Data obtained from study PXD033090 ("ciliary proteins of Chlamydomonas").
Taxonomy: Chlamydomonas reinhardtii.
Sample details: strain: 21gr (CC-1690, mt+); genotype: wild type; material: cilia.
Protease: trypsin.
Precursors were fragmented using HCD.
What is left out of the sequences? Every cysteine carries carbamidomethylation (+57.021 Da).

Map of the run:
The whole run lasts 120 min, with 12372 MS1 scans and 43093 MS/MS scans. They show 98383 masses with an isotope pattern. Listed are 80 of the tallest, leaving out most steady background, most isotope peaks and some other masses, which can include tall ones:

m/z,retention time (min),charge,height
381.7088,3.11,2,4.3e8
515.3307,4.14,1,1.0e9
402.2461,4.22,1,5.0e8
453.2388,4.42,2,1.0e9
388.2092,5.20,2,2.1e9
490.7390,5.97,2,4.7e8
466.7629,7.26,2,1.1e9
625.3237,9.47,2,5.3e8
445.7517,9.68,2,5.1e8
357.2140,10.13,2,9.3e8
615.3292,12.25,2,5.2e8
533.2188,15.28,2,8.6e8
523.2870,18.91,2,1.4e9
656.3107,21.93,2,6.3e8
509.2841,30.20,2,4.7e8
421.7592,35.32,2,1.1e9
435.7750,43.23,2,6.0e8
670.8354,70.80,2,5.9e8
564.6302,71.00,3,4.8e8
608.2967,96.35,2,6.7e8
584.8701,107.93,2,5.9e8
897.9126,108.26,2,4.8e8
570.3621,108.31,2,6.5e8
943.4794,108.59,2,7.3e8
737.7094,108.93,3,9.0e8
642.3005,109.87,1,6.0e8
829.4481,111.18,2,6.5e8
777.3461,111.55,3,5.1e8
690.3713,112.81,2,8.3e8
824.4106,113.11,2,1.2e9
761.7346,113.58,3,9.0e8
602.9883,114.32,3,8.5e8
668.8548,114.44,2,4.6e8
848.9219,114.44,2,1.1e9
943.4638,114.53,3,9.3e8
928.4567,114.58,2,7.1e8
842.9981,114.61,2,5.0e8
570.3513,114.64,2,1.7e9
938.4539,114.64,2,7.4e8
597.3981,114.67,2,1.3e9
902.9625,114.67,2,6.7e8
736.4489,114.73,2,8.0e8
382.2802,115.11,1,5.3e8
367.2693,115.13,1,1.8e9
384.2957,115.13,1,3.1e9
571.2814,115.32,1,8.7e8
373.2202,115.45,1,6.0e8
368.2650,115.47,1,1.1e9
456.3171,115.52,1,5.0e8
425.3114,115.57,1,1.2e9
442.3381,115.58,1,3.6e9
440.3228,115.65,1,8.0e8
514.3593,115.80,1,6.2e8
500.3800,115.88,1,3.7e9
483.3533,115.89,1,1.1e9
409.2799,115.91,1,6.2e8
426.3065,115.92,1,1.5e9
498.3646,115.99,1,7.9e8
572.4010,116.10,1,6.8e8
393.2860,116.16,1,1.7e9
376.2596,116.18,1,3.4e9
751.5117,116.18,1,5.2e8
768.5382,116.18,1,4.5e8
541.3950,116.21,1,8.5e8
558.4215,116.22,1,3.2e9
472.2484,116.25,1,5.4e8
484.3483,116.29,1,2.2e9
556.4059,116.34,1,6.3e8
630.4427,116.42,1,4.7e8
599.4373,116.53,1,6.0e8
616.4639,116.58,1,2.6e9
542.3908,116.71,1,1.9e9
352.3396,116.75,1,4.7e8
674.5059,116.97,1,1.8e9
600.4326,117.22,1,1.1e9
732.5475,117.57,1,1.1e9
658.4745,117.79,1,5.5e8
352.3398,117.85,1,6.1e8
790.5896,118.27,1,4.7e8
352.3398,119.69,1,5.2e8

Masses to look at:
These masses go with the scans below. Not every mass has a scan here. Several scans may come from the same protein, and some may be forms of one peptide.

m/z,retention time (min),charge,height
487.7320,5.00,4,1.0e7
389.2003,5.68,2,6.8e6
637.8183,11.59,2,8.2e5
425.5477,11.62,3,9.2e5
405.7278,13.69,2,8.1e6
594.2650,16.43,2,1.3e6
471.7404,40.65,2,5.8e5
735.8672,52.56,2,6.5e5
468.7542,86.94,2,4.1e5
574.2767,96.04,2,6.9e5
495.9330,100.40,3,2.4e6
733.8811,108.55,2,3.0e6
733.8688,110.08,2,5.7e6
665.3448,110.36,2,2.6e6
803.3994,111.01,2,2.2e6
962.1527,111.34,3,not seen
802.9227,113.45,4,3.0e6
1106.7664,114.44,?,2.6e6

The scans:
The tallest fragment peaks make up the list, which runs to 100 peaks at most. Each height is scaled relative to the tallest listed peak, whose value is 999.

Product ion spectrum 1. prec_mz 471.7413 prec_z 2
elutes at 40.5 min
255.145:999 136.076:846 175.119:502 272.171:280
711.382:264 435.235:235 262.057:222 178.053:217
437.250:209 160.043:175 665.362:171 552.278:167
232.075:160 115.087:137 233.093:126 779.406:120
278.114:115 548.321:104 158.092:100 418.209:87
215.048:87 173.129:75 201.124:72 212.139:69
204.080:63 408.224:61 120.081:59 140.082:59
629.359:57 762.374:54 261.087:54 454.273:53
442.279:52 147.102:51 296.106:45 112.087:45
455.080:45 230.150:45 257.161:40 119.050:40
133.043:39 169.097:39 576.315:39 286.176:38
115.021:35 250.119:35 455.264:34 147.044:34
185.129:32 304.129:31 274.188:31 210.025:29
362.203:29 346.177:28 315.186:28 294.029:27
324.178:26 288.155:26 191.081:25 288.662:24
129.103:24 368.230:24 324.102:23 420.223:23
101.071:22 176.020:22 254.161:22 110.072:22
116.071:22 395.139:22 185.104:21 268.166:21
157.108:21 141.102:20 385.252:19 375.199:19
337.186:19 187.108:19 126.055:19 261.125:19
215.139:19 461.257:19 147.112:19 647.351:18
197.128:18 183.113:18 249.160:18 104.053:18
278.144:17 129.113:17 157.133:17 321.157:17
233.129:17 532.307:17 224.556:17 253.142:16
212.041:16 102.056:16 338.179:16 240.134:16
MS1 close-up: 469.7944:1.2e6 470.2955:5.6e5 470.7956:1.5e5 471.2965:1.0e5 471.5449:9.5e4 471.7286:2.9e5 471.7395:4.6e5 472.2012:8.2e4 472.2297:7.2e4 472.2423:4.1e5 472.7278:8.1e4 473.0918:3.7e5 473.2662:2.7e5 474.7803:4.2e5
Assigned peaks: y(1) = 175.119; y(2) = 274.188; y(3) = 437.250; y(4) = 552.278; y(5) = 665.362; y(6) = 779.406; b(2) = 278.114; y(1)-H2O = 157.108; y(1)-NH3 = 158.092; y(2)-NH3 = 257.161; y(3)-NH3 = 420.223; y(5)-H2O = 647.351; y(5)-H2O^2 = 324.178; y(6)-NH3 = 762.374; b(2)-NH3 = 261.087; a(2) = 250.119; Imm-R-NH3 = 112.087; Imm-R = 129.113; Imm-Y = 136.076
Top hit: YNIDYVR, high, 90%
Source protein: GH16 domain-containing protein (CHLRE_02g115950v5, A0A2K3E3A1)
Likely interfering peptide: ACYLPYR (2+), giving b(2) = 232.075; b(3) = 395.139; y(3) = 435.235; y(4) = 548.321; y(5) = 711.382

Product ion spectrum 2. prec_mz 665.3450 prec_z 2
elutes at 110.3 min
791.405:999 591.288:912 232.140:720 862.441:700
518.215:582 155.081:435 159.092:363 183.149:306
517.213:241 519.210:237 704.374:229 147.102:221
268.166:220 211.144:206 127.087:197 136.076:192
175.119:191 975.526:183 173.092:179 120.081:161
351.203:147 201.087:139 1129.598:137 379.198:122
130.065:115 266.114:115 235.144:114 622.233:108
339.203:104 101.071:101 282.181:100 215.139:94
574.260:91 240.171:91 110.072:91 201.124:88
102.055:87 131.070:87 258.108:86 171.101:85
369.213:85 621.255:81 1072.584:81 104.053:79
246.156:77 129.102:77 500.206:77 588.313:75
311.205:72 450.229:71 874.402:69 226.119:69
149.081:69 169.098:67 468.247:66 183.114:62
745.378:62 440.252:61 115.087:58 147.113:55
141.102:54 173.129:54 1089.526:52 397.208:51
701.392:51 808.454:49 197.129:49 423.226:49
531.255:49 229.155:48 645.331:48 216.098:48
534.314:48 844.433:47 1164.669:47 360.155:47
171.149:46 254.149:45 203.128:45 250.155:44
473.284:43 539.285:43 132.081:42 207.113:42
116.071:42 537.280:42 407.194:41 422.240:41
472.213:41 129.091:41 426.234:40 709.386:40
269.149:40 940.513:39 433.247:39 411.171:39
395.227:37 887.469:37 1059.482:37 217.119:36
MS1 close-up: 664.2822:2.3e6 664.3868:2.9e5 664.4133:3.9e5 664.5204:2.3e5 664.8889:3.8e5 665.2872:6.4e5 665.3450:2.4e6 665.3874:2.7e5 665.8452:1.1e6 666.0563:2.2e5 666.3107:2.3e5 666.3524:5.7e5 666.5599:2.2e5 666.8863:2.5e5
Assigned peaks: y(1) = 175.119; y(2) = 232.140; y(5) = 591.288; y(6) = 704.374; y(7) = 791.405; y(8) = 862.441; y(9) = 975.526; y(10) = 1072.584; y(11) = 1129.598; b(2) = 201.087; b(3) = 258.108; b(5) = 468.247; b(6) = 539.285; y(5)-NH3 = 574.260; y(8)-H2O = 844.433; a(2) = 173.092; a(5) = 440.252; internal GPL = 268.166; internal PLA = 282.181; internal GPLA = 339.203; internal PFD = 360.155; internal PLAS = 369.213; internal EGPL = 397.208; Imm-E = 102.055; Imm-F = 120.081
Top hit: AEGPLASLPFDGR, very high, 99%
Source protein: Uncharacterized protein (CHLRE_17g724400v5, A8J6L0)

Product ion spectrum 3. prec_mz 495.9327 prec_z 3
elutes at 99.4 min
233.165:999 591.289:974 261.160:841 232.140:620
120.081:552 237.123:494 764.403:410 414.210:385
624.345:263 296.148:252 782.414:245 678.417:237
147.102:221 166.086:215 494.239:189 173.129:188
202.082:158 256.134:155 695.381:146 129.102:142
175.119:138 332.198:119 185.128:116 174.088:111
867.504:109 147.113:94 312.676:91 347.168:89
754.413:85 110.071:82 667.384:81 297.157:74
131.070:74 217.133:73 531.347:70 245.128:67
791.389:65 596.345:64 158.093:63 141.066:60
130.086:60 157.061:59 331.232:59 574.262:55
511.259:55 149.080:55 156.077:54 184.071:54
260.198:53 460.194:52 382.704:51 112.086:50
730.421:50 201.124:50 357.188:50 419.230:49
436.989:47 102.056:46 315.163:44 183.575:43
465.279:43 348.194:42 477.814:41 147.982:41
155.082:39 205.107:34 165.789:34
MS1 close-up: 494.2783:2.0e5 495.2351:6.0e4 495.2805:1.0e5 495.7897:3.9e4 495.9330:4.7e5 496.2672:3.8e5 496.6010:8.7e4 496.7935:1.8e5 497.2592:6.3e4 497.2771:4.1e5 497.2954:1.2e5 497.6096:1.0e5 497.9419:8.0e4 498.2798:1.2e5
Compared with scan 2, this peptide measures about 156.10 Da heavier. Shared peaks include that scan's y(1), y(2) and y(5). Moved by the same mass: that scan's b(2) to 357.188 (b(3) here), b(3) to 414.210 (b(4) here), b(5) to 624.345 (b(6) here), b(6) to 695.381 (b(7) here).
Assigned peaks: y(1) = 175.119; y(2) = 232.140; y(3) = 347.168; y(3)^2 = 174.088; y(4) = 494.239; y(5) = 591.289; y(5)^2 = 296.148; b(3) = 357.188; b(4) = 414.210; b(5) = 511.259; b(5)^2 = 256.134; b(6) = 624.345; b(6)^2 = 312.676; b(7) = 695.381; b(7)^2 = 348.194; b(8) = 782.414; y(1)-NH3 = 158.093; y(5)-NH3 = 574.262; b(8)-H2O = 764.403; b(8)-H2O^2 = 382.704; a(7) = 667.384; internal GP = 155.082; internal SL-CO = 173.129; internal LA = 185.128; internal SL = 201.124; internal PF-CO = 217.133; internal PF = 245.128; Imm-E = 102.056; Imm-R-NH3 = 112.086; Imm-F = 120.081
Top hit: RAEGPLASLPFDGR, very high, 99%
Source protein: Uncharacterized protein (CHLRE_17g724400v5, A8J6L0)

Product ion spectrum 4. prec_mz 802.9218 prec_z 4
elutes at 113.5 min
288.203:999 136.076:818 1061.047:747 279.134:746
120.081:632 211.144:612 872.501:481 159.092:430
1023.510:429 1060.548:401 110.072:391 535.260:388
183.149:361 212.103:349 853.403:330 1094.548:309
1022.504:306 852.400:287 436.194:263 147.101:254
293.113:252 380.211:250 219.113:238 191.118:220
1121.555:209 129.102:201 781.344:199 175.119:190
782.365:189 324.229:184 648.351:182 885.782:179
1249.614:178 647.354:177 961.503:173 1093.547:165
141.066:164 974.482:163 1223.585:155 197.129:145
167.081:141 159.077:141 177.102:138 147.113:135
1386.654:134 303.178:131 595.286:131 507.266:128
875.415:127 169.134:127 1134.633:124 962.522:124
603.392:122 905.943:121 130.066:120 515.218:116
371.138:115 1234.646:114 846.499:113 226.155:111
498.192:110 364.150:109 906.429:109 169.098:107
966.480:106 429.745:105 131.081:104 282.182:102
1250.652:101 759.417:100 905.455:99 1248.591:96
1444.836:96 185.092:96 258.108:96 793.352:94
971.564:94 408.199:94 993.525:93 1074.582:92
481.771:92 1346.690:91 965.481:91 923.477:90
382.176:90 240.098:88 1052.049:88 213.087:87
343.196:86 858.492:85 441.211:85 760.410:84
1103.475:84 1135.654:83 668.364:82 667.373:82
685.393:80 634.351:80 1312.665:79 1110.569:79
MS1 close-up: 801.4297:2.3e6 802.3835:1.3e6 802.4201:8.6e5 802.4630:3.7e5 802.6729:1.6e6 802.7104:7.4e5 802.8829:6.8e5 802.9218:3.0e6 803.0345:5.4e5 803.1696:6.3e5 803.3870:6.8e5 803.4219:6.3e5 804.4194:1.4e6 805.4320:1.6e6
Assigned peaks: y(1) = 175.119; y(2) = 288.203; y(5) = 647.354; y(7) = 872.501; y(8) = 971.564; y(9) = 1134.633; y(16)^2 = 961.503; y(18)^2 = 1060.548; y(23)^3 = 885.782; y(24)^3 = 923.477; y(26)^3 = 993.525; b(2) = 159.077; y(18)-NH3^2 = 1052.049; b(2)-H2O = 141.066; b(3)-H2O = 212.103; a(2) = 131.081; internal APL = 282.182; internal PLL = 324.229; Imm-H = 110.072; Imm-F = 120.081; Imm-Y = 136.076; y(18)^2+i = 1061.047
Top hit: ASAPLLPSN[+0.9840]HVPTITTYGHDYVPKPFDLR via the M+1 peak, low, 45%; alternatively ASAPLLPSNHVPTITTYGHDYVPKPFDLR via the M+2 peak, low, 45%
A deamidated peptide is hard to tell from a heavier isotope of the unmodified one.
Source protein: Uncharacterized protein (CHLRE_17g724400v5, A8J6L0)

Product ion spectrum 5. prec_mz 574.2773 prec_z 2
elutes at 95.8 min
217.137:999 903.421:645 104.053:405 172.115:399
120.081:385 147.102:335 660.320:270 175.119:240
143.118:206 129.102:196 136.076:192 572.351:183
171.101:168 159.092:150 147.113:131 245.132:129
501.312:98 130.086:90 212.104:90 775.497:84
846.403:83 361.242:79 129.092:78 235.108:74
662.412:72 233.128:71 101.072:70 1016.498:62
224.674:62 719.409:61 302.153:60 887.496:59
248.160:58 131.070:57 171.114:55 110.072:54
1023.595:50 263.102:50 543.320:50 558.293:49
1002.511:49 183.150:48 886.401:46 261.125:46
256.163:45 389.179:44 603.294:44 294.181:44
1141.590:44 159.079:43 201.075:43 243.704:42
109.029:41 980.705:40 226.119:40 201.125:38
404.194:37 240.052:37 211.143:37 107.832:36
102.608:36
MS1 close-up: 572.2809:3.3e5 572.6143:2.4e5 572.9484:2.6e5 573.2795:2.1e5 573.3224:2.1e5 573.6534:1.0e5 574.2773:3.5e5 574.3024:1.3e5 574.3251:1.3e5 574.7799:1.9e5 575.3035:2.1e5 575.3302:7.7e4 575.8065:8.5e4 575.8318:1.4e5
Assigned peaks: y(1) = 175.119; y(4) = 603.294; y(5) = 660.320; y(6) = 846.403; y(7) = 903.421; y(8) = 1016.498; b(2) = 245.132; b(3) = 302.153; y(7)-NH3 = 886.401; a(2) = 217.137; internal IG-CO = 143.118; internal IG = 171.114; Imm-Q = 101.072; Imm-M = 104.053; Imm-W = 159.092
Top hit: MIGWGNWQR, very high, 99%
Source protein: GH16 domain-containing protein (CHLRE_02g115950v5, A0A2K3E3A1)

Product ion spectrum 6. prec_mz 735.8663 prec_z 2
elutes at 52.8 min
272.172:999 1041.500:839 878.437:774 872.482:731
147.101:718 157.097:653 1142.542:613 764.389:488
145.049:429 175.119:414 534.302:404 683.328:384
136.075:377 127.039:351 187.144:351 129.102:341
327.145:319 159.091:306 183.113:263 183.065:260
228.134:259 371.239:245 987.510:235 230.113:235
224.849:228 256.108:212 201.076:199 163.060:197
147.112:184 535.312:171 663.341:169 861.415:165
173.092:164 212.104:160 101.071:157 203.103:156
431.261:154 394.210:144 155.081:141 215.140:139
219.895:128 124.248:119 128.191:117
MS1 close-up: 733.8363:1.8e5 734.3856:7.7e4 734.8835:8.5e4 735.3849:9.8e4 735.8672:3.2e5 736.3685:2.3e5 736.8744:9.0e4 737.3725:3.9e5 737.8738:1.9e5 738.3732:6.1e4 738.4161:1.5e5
Assigned peaks: y(1) = 175.119; y(2) = 272.172; y(3) = 371.239; y(4) = 534.302; y(5) = 663.341; y(6) = 764.389; y(7) = 878.437; y(8) = 1041.500; y(9) = 1142.542; b(2) = 157.097; b(3) = 228.134; y(7)-NH3 = 861.415; a(2) = 129.102; internal AT-H2O = 155.081; internal AT = 173.092; internal TT = 203.103; internal GAT-H2O = 212.104; internal GAT = 230.113; Imm-Y = 136.075
Top hit: VGATTYNTEYVPR, very high, 99%
Source protein: Uncharacterized protein (CHLRE_17g724400v5, A8J6L0)

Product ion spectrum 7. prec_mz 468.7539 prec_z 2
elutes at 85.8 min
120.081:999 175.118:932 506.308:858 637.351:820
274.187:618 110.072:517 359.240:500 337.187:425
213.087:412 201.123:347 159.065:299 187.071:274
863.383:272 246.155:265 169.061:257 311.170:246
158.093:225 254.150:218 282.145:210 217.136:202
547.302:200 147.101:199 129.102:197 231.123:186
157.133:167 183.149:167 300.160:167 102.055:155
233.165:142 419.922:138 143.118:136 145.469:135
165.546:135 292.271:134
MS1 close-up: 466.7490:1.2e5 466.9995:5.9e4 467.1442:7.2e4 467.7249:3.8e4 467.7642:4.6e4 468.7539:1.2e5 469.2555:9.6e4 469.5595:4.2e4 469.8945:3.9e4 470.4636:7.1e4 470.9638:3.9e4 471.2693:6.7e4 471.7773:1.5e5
Assigned peaks: y(1) = 175.118; y(2) = 246.155; y(3) = 359.240; y(4) = 506.308; y(5) = 637.351; b(2) = 187.071; b(3) = 300.160; y(1)-NH3 = 158.093; b(2)-H2O = 169.061; b(3)-H2O = 282.145; a(1) = 102.055; Imm-F = 120.081
Top hit: EGIMFIAR, very high, 99%
Source protein: Uncharacterized protein (CHLRE_17g728150v5, A8J6T1)

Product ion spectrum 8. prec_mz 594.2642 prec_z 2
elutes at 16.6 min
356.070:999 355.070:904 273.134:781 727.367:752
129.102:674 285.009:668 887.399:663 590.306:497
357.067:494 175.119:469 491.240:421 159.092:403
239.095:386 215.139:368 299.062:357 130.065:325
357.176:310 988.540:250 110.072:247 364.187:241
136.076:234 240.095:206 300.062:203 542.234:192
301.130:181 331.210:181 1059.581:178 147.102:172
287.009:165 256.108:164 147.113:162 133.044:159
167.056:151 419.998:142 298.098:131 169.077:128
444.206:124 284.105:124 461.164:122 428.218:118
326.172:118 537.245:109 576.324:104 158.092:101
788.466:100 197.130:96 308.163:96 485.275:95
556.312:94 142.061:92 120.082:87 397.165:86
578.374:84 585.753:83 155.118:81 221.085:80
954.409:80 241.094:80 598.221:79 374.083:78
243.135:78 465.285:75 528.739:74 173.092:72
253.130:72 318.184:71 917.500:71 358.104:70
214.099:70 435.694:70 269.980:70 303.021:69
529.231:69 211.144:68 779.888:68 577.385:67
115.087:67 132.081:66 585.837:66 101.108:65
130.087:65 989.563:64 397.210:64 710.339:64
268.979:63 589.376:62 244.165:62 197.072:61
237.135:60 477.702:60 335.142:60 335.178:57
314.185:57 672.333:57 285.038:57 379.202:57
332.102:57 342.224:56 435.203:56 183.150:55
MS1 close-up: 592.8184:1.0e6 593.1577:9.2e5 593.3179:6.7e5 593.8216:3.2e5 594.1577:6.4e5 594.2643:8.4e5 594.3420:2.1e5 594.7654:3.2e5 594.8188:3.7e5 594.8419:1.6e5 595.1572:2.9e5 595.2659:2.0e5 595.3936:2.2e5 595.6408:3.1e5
Assigned peaks: y(1) = 175.119; y(3) = 331.210; y(4) = 491.240; y(5) = 590.306; y(6) = 727.367; y(6)^2 = 364.187; y(7) = 887.399; y(7)^2 = 444.206; y(8)^2 = 537.245; b(2) = 301.130; b(3) = 461.164; b(4) = 598.221; y(1)-NH3 = 158.092; y(3)-NH3 = 314.185; y(6)-NH3 = 710.339; y(7)-NH3^2 = 435.694; b(2)-NH3 = 284.105; a(2) = 273.134; p-NH3^2 = 585.753; internal CHV = 397.165; Imm-H = 110.072; Imm-C(cam) = 133.044; Imm-W = 159.092
Top hit: NWCHVCGVR, very high, 99%
Source protein: Uncharacterized protein (CHLRE_17g724400v5, A8J6L0)

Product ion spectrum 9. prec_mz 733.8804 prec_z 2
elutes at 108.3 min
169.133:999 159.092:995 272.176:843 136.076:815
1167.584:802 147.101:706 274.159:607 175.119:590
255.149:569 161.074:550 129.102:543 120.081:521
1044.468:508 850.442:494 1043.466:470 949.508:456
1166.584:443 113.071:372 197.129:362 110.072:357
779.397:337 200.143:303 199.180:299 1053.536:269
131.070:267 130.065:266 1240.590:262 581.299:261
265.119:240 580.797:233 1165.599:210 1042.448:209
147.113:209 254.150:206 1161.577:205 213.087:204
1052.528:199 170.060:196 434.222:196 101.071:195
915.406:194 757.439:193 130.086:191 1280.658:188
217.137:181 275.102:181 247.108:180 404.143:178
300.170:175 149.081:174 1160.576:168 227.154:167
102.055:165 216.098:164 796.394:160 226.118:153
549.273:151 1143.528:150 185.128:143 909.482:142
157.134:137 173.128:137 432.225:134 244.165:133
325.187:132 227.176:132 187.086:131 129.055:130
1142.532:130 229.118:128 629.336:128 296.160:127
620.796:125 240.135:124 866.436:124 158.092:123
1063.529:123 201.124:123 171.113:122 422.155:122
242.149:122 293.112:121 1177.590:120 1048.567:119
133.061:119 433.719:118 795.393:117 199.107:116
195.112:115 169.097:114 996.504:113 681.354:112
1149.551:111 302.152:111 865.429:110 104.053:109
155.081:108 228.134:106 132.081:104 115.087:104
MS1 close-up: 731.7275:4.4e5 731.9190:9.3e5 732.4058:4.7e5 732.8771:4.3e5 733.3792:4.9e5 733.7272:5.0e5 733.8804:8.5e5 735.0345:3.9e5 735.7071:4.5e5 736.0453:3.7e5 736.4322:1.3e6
Assigned peaks: y(1) = 175.119; y(5) = 681.354; y(6) = 795.393; y(9) = 1052.528; y(10) = 1166.584; b(2) = 300.170; y(1)-NH3 = 158.092; y(10)-NH3 = 1149.551; a(2) = 272.176; Imm-E = 102.055; Imm-Y = 136.076; Imm-W = 159.092; y(6)+i = 796.394; y(9)+i = 1053.536; y(10)+i = 1167.584
Top hit: WLNGSLNTEYLR via the M+1 peak, moderate, 75%
Source protein: Uncharacterized protein (CHLRE_17g724400v5, A8J6L0), if the peptide is right

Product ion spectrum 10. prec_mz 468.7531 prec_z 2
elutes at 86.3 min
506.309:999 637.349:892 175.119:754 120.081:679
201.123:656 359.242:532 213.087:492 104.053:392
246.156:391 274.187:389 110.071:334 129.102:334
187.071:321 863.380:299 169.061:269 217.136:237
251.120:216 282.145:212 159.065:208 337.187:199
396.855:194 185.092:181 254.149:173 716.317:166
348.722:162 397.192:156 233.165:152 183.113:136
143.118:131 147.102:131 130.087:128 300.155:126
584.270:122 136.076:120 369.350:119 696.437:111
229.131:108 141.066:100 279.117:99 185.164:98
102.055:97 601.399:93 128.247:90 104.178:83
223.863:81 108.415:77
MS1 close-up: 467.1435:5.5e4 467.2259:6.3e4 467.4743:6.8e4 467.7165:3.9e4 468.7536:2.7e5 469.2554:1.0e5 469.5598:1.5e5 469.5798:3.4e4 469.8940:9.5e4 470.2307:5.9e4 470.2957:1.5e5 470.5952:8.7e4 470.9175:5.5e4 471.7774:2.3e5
Same precursor as scan 7. Shared peaks include scan 7's b(2), b(3), y(1), y(2), y(3), y(4) and y(5).
Assigned peaks: y(1) = 175.119; y(2) = 246.156; y(3) = 359.242; y(4) = 506.309; y(5) = 637.349; b(2) = 187.071; b(3) = 300.155; y(2)-NH3 = 229.131; b(2)-H2O = 169.061; b(3)-H2O = 282.145; a(1) = 102.055; internal MF-CO = 251.120; internal MF = 279.117; Imm-M = 104.053; Imm-F = 120.081
Top hit: EGIMFIAR, very high, 99%
Source protein: Uncharacterized protein (CHLRE_17g728150v5, A8J6T1)

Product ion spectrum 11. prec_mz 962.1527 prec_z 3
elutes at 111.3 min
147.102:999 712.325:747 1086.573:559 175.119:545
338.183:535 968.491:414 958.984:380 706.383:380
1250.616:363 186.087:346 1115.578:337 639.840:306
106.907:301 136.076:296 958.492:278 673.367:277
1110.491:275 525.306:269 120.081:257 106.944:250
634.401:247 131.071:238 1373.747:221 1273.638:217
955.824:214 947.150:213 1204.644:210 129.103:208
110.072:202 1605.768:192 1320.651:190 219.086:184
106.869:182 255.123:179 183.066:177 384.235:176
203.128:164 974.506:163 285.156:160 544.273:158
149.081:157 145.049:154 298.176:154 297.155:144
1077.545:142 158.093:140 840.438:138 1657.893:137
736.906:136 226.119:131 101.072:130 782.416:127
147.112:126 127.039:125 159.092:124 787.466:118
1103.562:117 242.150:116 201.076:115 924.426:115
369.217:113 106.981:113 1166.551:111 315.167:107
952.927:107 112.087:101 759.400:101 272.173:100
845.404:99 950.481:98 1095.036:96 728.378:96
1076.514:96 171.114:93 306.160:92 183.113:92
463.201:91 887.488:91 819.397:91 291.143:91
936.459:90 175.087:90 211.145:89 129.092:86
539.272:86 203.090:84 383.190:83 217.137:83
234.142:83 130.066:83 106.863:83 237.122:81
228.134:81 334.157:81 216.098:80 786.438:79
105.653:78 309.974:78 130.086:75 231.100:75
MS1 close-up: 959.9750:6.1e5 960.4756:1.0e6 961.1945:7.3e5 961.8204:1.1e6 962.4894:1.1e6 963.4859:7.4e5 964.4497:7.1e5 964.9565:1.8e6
Assigned peaks: y(1) = 175.119; y(2) = 338.183; y(6) = 712.325; y(9) = 1110.491; y(14) = 1605.768; y(17)^2 = 958.492; y(22)^2 = 1250.616; b(2) = 228.134; b(3) = 384.235; b(8) = 968.491; b(11)^2 = 639.840; b(16)^2 = 887.488; b(19)^2 = 1086.573; b(23)^2 = 1273.638; y(1)-NH3 = 158.093; b(8)-H2O = 950.481; b(15)-NH3 = 1657.893; a(1) = 101.072; p-H2O^3 = 955.824; Imm-R-NH3 = 112.087; Imm-Y = 136.076; Imm-W = 159.092
Top hit: QVRPWTAEPGRPLVSVPWDGTSEYR via the M+1 peak, high, 90%
Source protein: Uncharacterized protein (CHLRE_17g724400v5, A8J6L0)

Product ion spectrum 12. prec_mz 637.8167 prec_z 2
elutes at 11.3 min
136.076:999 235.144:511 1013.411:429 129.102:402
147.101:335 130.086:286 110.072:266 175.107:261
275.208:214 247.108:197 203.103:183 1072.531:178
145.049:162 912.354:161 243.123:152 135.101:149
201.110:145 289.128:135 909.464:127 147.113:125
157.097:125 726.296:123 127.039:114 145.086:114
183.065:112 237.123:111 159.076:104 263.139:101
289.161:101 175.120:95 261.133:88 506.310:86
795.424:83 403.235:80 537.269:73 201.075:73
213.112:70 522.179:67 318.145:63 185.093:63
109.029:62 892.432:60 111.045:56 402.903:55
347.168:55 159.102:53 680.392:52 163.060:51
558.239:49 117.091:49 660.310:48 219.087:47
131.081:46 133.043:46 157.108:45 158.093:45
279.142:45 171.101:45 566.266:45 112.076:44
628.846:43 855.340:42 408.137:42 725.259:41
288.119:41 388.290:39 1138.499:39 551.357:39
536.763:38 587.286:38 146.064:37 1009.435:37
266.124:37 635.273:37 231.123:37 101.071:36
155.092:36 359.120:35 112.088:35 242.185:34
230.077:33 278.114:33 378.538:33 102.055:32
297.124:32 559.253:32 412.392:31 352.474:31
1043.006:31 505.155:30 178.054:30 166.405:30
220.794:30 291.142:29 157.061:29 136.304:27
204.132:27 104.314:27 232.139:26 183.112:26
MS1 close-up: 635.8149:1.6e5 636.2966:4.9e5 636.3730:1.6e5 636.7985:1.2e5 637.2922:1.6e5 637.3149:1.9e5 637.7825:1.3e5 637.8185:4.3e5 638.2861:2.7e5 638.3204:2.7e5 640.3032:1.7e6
Assigned peaks: y(1) = 147.113; y(2) = 275.208; y(3) = 388.290; y(4) = 551.357; y(5) = 680.392; y(6) = 795.424; y(7) = 909.464; y(8) = 1072.531; y(8)^2 = 536.763; y(9)^2 = 587.286; b(2) = 203.103; y(1)-H2O = 129.102; y(1)-NH3 = 130.086; y(7)-NH3 = 892.432; b(2)-H2O = 185.093; a(2) = 175.107; internal NDE = 359.120; internal DEY = 408.137; internal YNDE = 522.179; Imm-E = 102.055; Imm-Y = 136.076
Top hit: TTYNDEYIKK, very high, 99%
Source protein: Uncharacterized protein (CHLRE_17g724400v5, A8J6L0)
Likely interfering peptide: YVTGECNYGGR (2+), giving y(1) = 175.120; y(2) = 232.139; b(2) = 263.139; y(3) = 289.161; y(5) = 566.266; y(6) = 726.296; y(7) = 855.340; y(9) = 1013.411

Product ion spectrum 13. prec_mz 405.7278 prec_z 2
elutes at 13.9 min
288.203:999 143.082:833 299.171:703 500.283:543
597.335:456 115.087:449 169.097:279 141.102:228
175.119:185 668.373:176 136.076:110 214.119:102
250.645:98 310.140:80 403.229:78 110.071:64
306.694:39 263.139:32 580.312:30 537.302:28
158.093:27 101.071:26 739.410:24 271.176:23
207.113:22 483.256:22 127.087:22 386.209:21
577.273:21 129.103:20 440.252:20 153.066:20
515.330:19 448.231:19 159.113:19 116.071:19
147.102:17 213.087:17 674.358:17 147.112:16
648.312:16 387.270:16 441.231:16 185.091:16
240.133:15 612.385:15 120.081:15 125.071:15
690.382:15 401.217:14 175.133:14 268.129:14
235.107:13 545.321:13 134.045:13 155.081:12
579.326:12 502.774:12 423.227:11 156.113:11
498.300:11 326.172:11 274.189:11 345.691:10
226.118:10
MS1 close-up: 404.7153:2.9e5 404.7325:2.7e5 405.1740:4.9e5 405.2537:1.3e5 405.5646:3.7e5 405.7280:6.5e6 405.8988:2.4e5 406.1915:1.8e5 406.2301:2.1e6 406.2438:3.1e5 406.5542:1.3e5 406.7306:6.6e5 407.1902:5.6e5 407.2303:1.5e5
Assigned peaks: y(1) = 175.119; y(2) = 288.203; y(3) = 403.229; y(4) = 500.283; y(4)^2 = 250.645; y(5) = 597.335; y(5)^2 = 299.171; y(6) = 668.373; y(7) = 739.410; b(2) = 143.082; b(3) = 214.119; y(1)-NH3 = 158.093; y(2)-NH3 = 271.176; y(4)-NH3 = 483.256; y(5)-H2O = 579.326; y(5)-NH3 = 580.312; b(2)-H2O = 125.071; a(2) = 115.087; internal AP-CO = 141.102; internal AP = 169.097; internal PD-CO = 185.091; internal PD = 213.087; internal AAP = 240.133; internal PPD = 310.140; internal PDL = 326.172; internal PPDL = 423.227
Top hit: AAAPPDLR, very high, 99%
Source protein: Uncharacterized protein (CHLRE_17g724400v5, A8J6L0)

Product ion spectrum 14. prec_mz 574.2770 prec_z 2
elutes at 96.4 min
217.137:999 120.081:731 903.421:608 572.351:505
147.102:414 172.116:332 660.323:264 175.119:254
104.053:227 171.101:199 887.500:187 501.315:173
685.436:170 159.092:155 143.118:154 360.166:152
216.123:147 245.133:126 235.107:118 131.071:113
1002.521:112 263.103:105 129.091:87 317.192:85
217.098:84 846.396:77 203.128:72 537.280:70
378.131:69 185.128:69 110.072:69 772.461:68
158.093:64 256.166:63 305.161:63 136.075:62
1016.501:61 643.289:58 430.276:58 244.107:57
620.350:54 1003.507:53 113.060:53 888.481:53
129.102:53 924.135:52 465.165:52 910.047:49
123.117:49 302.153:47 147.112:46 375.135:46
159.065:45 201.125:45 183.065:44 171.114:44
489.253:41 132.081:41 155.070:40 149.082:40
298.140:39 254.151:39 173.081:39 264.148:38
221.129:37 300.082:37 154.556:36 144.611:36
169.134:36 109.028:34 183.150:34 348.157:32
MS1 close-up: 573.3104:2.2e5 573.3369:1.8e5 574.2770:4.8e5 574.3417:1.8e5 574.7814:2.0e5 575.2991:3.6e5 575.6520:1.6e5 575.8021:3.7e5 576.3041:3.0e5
Same precursor as scan 5. Shared peaks include that scan's b(2), b(3), y(1), y(5), y(6), y(7) and y(8).
Assigned peaks: y(1) = 175.119; y(3) = 489.253; y(5) = 660.323; y(6) = 846.396; y(7) = 903.421; y(8) = 1016.501; b(2) = 245.133; b(3) = 302.153; y(1)-NH3 = 158.093; y(5)-NH3 = 643.289; a(2) = 217.137; Imm-M = 104.053; Imm-W = 159.092
Top hit: MIGWGNWQR, very high, 99%
Source protein: GH16 domain-containing protein (CHLRE_02g115950v5, A0A2K3E3A1)

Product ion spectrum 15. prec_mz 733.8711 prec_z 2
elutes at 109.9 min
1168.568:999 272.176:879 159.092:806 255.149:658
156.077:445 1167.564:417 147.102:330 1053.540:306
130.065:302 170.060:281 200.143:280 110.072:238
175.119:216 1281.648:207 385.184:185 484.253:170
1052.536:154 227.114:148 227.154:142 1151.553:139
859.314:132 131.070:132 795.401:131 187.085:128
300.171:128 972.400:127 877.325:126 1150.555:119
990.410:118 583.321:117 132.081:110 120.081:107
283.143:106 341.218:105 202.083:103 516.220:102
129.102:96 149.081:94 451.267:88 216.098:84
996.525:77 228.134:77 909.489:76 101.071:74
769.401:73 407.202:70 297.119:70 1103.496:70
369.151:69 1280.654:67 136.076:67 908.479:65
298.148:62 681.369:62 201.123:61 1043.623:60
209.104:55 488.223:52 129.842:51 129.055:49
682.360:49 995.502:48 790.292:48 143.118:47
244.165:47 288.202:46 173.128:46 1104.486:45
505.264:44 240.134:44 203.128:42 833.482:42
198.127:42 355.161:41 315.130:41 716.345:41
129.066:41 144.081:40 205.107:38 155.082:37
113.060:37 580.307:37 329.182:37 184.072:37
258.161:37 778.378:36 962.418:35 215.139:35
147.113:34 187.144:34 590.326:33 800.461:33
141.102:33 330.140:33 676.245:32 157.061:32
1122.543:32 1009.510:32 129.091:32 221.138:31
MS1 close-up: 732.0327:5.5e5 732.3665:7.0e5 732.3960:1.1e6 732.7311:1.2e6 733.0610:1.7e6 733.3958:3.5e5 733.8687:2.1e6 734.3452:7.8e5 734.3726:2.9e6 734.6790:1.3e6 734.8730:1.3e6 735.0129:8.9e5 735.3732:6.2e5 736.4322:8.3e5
Assigned peaks: y(1) = 175.119; y(2) = 288.202; y(3) = 451.267; y(4) = 580.307; y(6) = 795.401; y(7) = 908.479; y(9) = 1052.536; y(10) = 1167.564; y(11) = 1280.654; b(2) = 300.171; y(6)-NH3 = 778.378; a(2) = 272.176; internal LNT = 329.182; Imm-Y = 136.076; Imm-W = 159.092
Top hit: WLN[+0.9840]GSLNTEYLR, high, 90%
Source protein: Uncharacterized protein (CHLRE_17g724400v5, A8J6L0)

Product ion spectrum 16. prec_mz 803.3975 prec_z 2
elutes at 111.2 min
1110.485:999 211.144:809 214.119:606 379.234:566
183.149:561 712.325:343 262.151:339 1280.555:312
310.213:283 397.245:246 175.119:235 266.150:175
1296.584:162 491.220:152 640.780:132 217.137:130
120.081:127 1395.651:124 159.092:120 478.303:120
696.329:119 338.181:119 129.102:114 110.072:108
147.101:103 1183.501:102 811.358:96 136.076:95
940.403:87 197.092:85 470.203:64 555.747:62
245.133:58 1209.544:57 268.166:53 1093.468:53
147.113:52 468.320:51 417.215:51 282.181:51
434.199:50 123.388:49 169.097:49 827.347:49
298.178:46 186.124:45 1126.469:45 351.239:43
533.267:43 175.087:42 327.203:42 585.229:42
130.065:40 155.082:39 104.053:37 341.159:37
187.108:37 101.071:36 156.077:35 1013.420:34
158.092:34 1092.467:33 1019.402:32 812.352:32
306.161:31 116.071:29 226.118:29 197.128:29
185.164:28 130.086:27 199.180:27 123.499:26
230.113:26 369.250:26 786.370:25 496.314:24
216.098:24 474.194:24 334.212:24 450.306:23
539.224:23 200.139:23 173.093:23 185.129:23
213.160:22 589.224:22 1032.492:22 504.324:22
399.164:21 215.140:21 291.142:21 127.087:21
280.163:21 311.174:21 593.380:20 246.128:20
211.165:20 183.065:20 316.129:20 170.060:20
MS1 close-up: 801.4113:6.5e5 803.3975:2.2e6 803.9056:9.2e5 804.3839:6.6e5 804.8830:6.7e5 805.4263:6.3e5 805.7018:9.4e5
Assigned peaks: y(1) = 175.119; y(2) = 338.181; y(6) = 712.325; y(7) = 827.347; y(9) = 1110.485; y(9)^2 = 555.747; y(10) = 1209.544; y(11) = 1296.584; y(12) = 1395.651; b(2) = 211.144; b(3) = 310.213; b(4) = 397.245; b(5) = 496.314; y(1)-NH3 = 158.092; y(9)-H2O = 1092.467; y(9)-NH3 = 1093.468; b(4)-H2O = 379.234; b(5)-H2O = 478.303; a(2) = 183.149; a(4) = 369.250; a(5) = 468.320; internal VS-H2O = 169.097; internal LV-CO = 185.164; internal VS = 187.108; internal VP = 197.128; internal LV = 213.160; internal PWD = 399.164; Imm-Y = 136.076; Imm-W = 159.092
Top hit: PLVSVPWDGTSEYR, very high, 99%
Source protein: Uncharacterized protein (CHLRE_17g724400v5, A8J6L0)

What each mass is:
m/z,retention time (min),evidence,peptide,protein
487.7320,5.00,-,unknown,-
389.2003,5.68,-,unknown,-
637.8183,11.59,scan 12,TTYNDEYIKK,Uncharacterized protein (A8J6L0)
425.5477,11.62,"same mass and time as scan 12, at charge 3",TTYNDEYIKK,Uncharacterized protein (A8J6L0)
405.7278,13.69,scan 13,AAAPPDLR,Uncharacterized protein (A8J6L0)
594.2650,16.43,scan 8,NWCHVCGVR,Uncharacterized protein (A8J6L0)
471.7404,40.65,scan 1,YNIDYVR,GH16 domain-containing protein (A0A2K3E3A1)
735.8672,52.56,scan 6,VGATTYNTEYVPR,Uncharacterized protein (A8J6L0)
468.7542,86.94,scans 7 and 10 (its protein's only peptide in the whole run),EGIMFIAR,Uncharacterized protein (A8J6T1) (rests on one peptide)
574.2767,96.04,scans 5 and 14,MIGWGNWQR,GH16 domain-containing protein (A0A2K3E3A1)
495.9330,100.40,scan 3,RAEGPLASLPFDGR,Uncharacterized protein (A8J6L0)
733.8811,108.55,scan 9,WLNGSLNTEYLR via the M+1 peak (uncertain),"Uncharacterized protein (A8J6L0), if the peptide is right"
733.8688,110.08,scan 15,WLN[+0.9840]GSLNTEYLR,Uncharacterized protein (A8J6L0)
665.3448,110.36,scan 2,AEGPLASLPFDGR,Uncharacterized protein (A8J6L0)
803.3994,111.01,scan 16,PLVSVPWDGTSEYR,Uncharacterized protein (A8J6L0)
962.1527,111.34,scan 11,QVRPWTAEPGRPLVSVPWDGTSEYR via the M+1 peak,Uncharacterized protein (A8J6L0)
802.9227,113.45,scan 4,ASAPLLPSN[+0.9840]HVPTITTYGHDYVPKPFDLR via the M+1 peak (uncertain),Uncharacterized protein (A8J6L0)
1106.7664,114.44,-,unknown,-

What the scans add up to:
- Scans 1, 5 and 14: 2 peptides of GH16 domain-containing protein (CHLRE_02g115950v5, A0A2K3E3A1). These scans cover residues 67-75 and 314-320 of its 326 residues.
- Scans 2, 3, 4, 6, 8, 11, 12, 13, 15 and 16: 10 peptides of Uncharacterized protein (CHLRE_17g724400v5, A8J6L0). These scans cover residues 38-46, 56-67, 113-136, 156-193 and 200-236 of its 286 residues. Scan 9 may belong here too.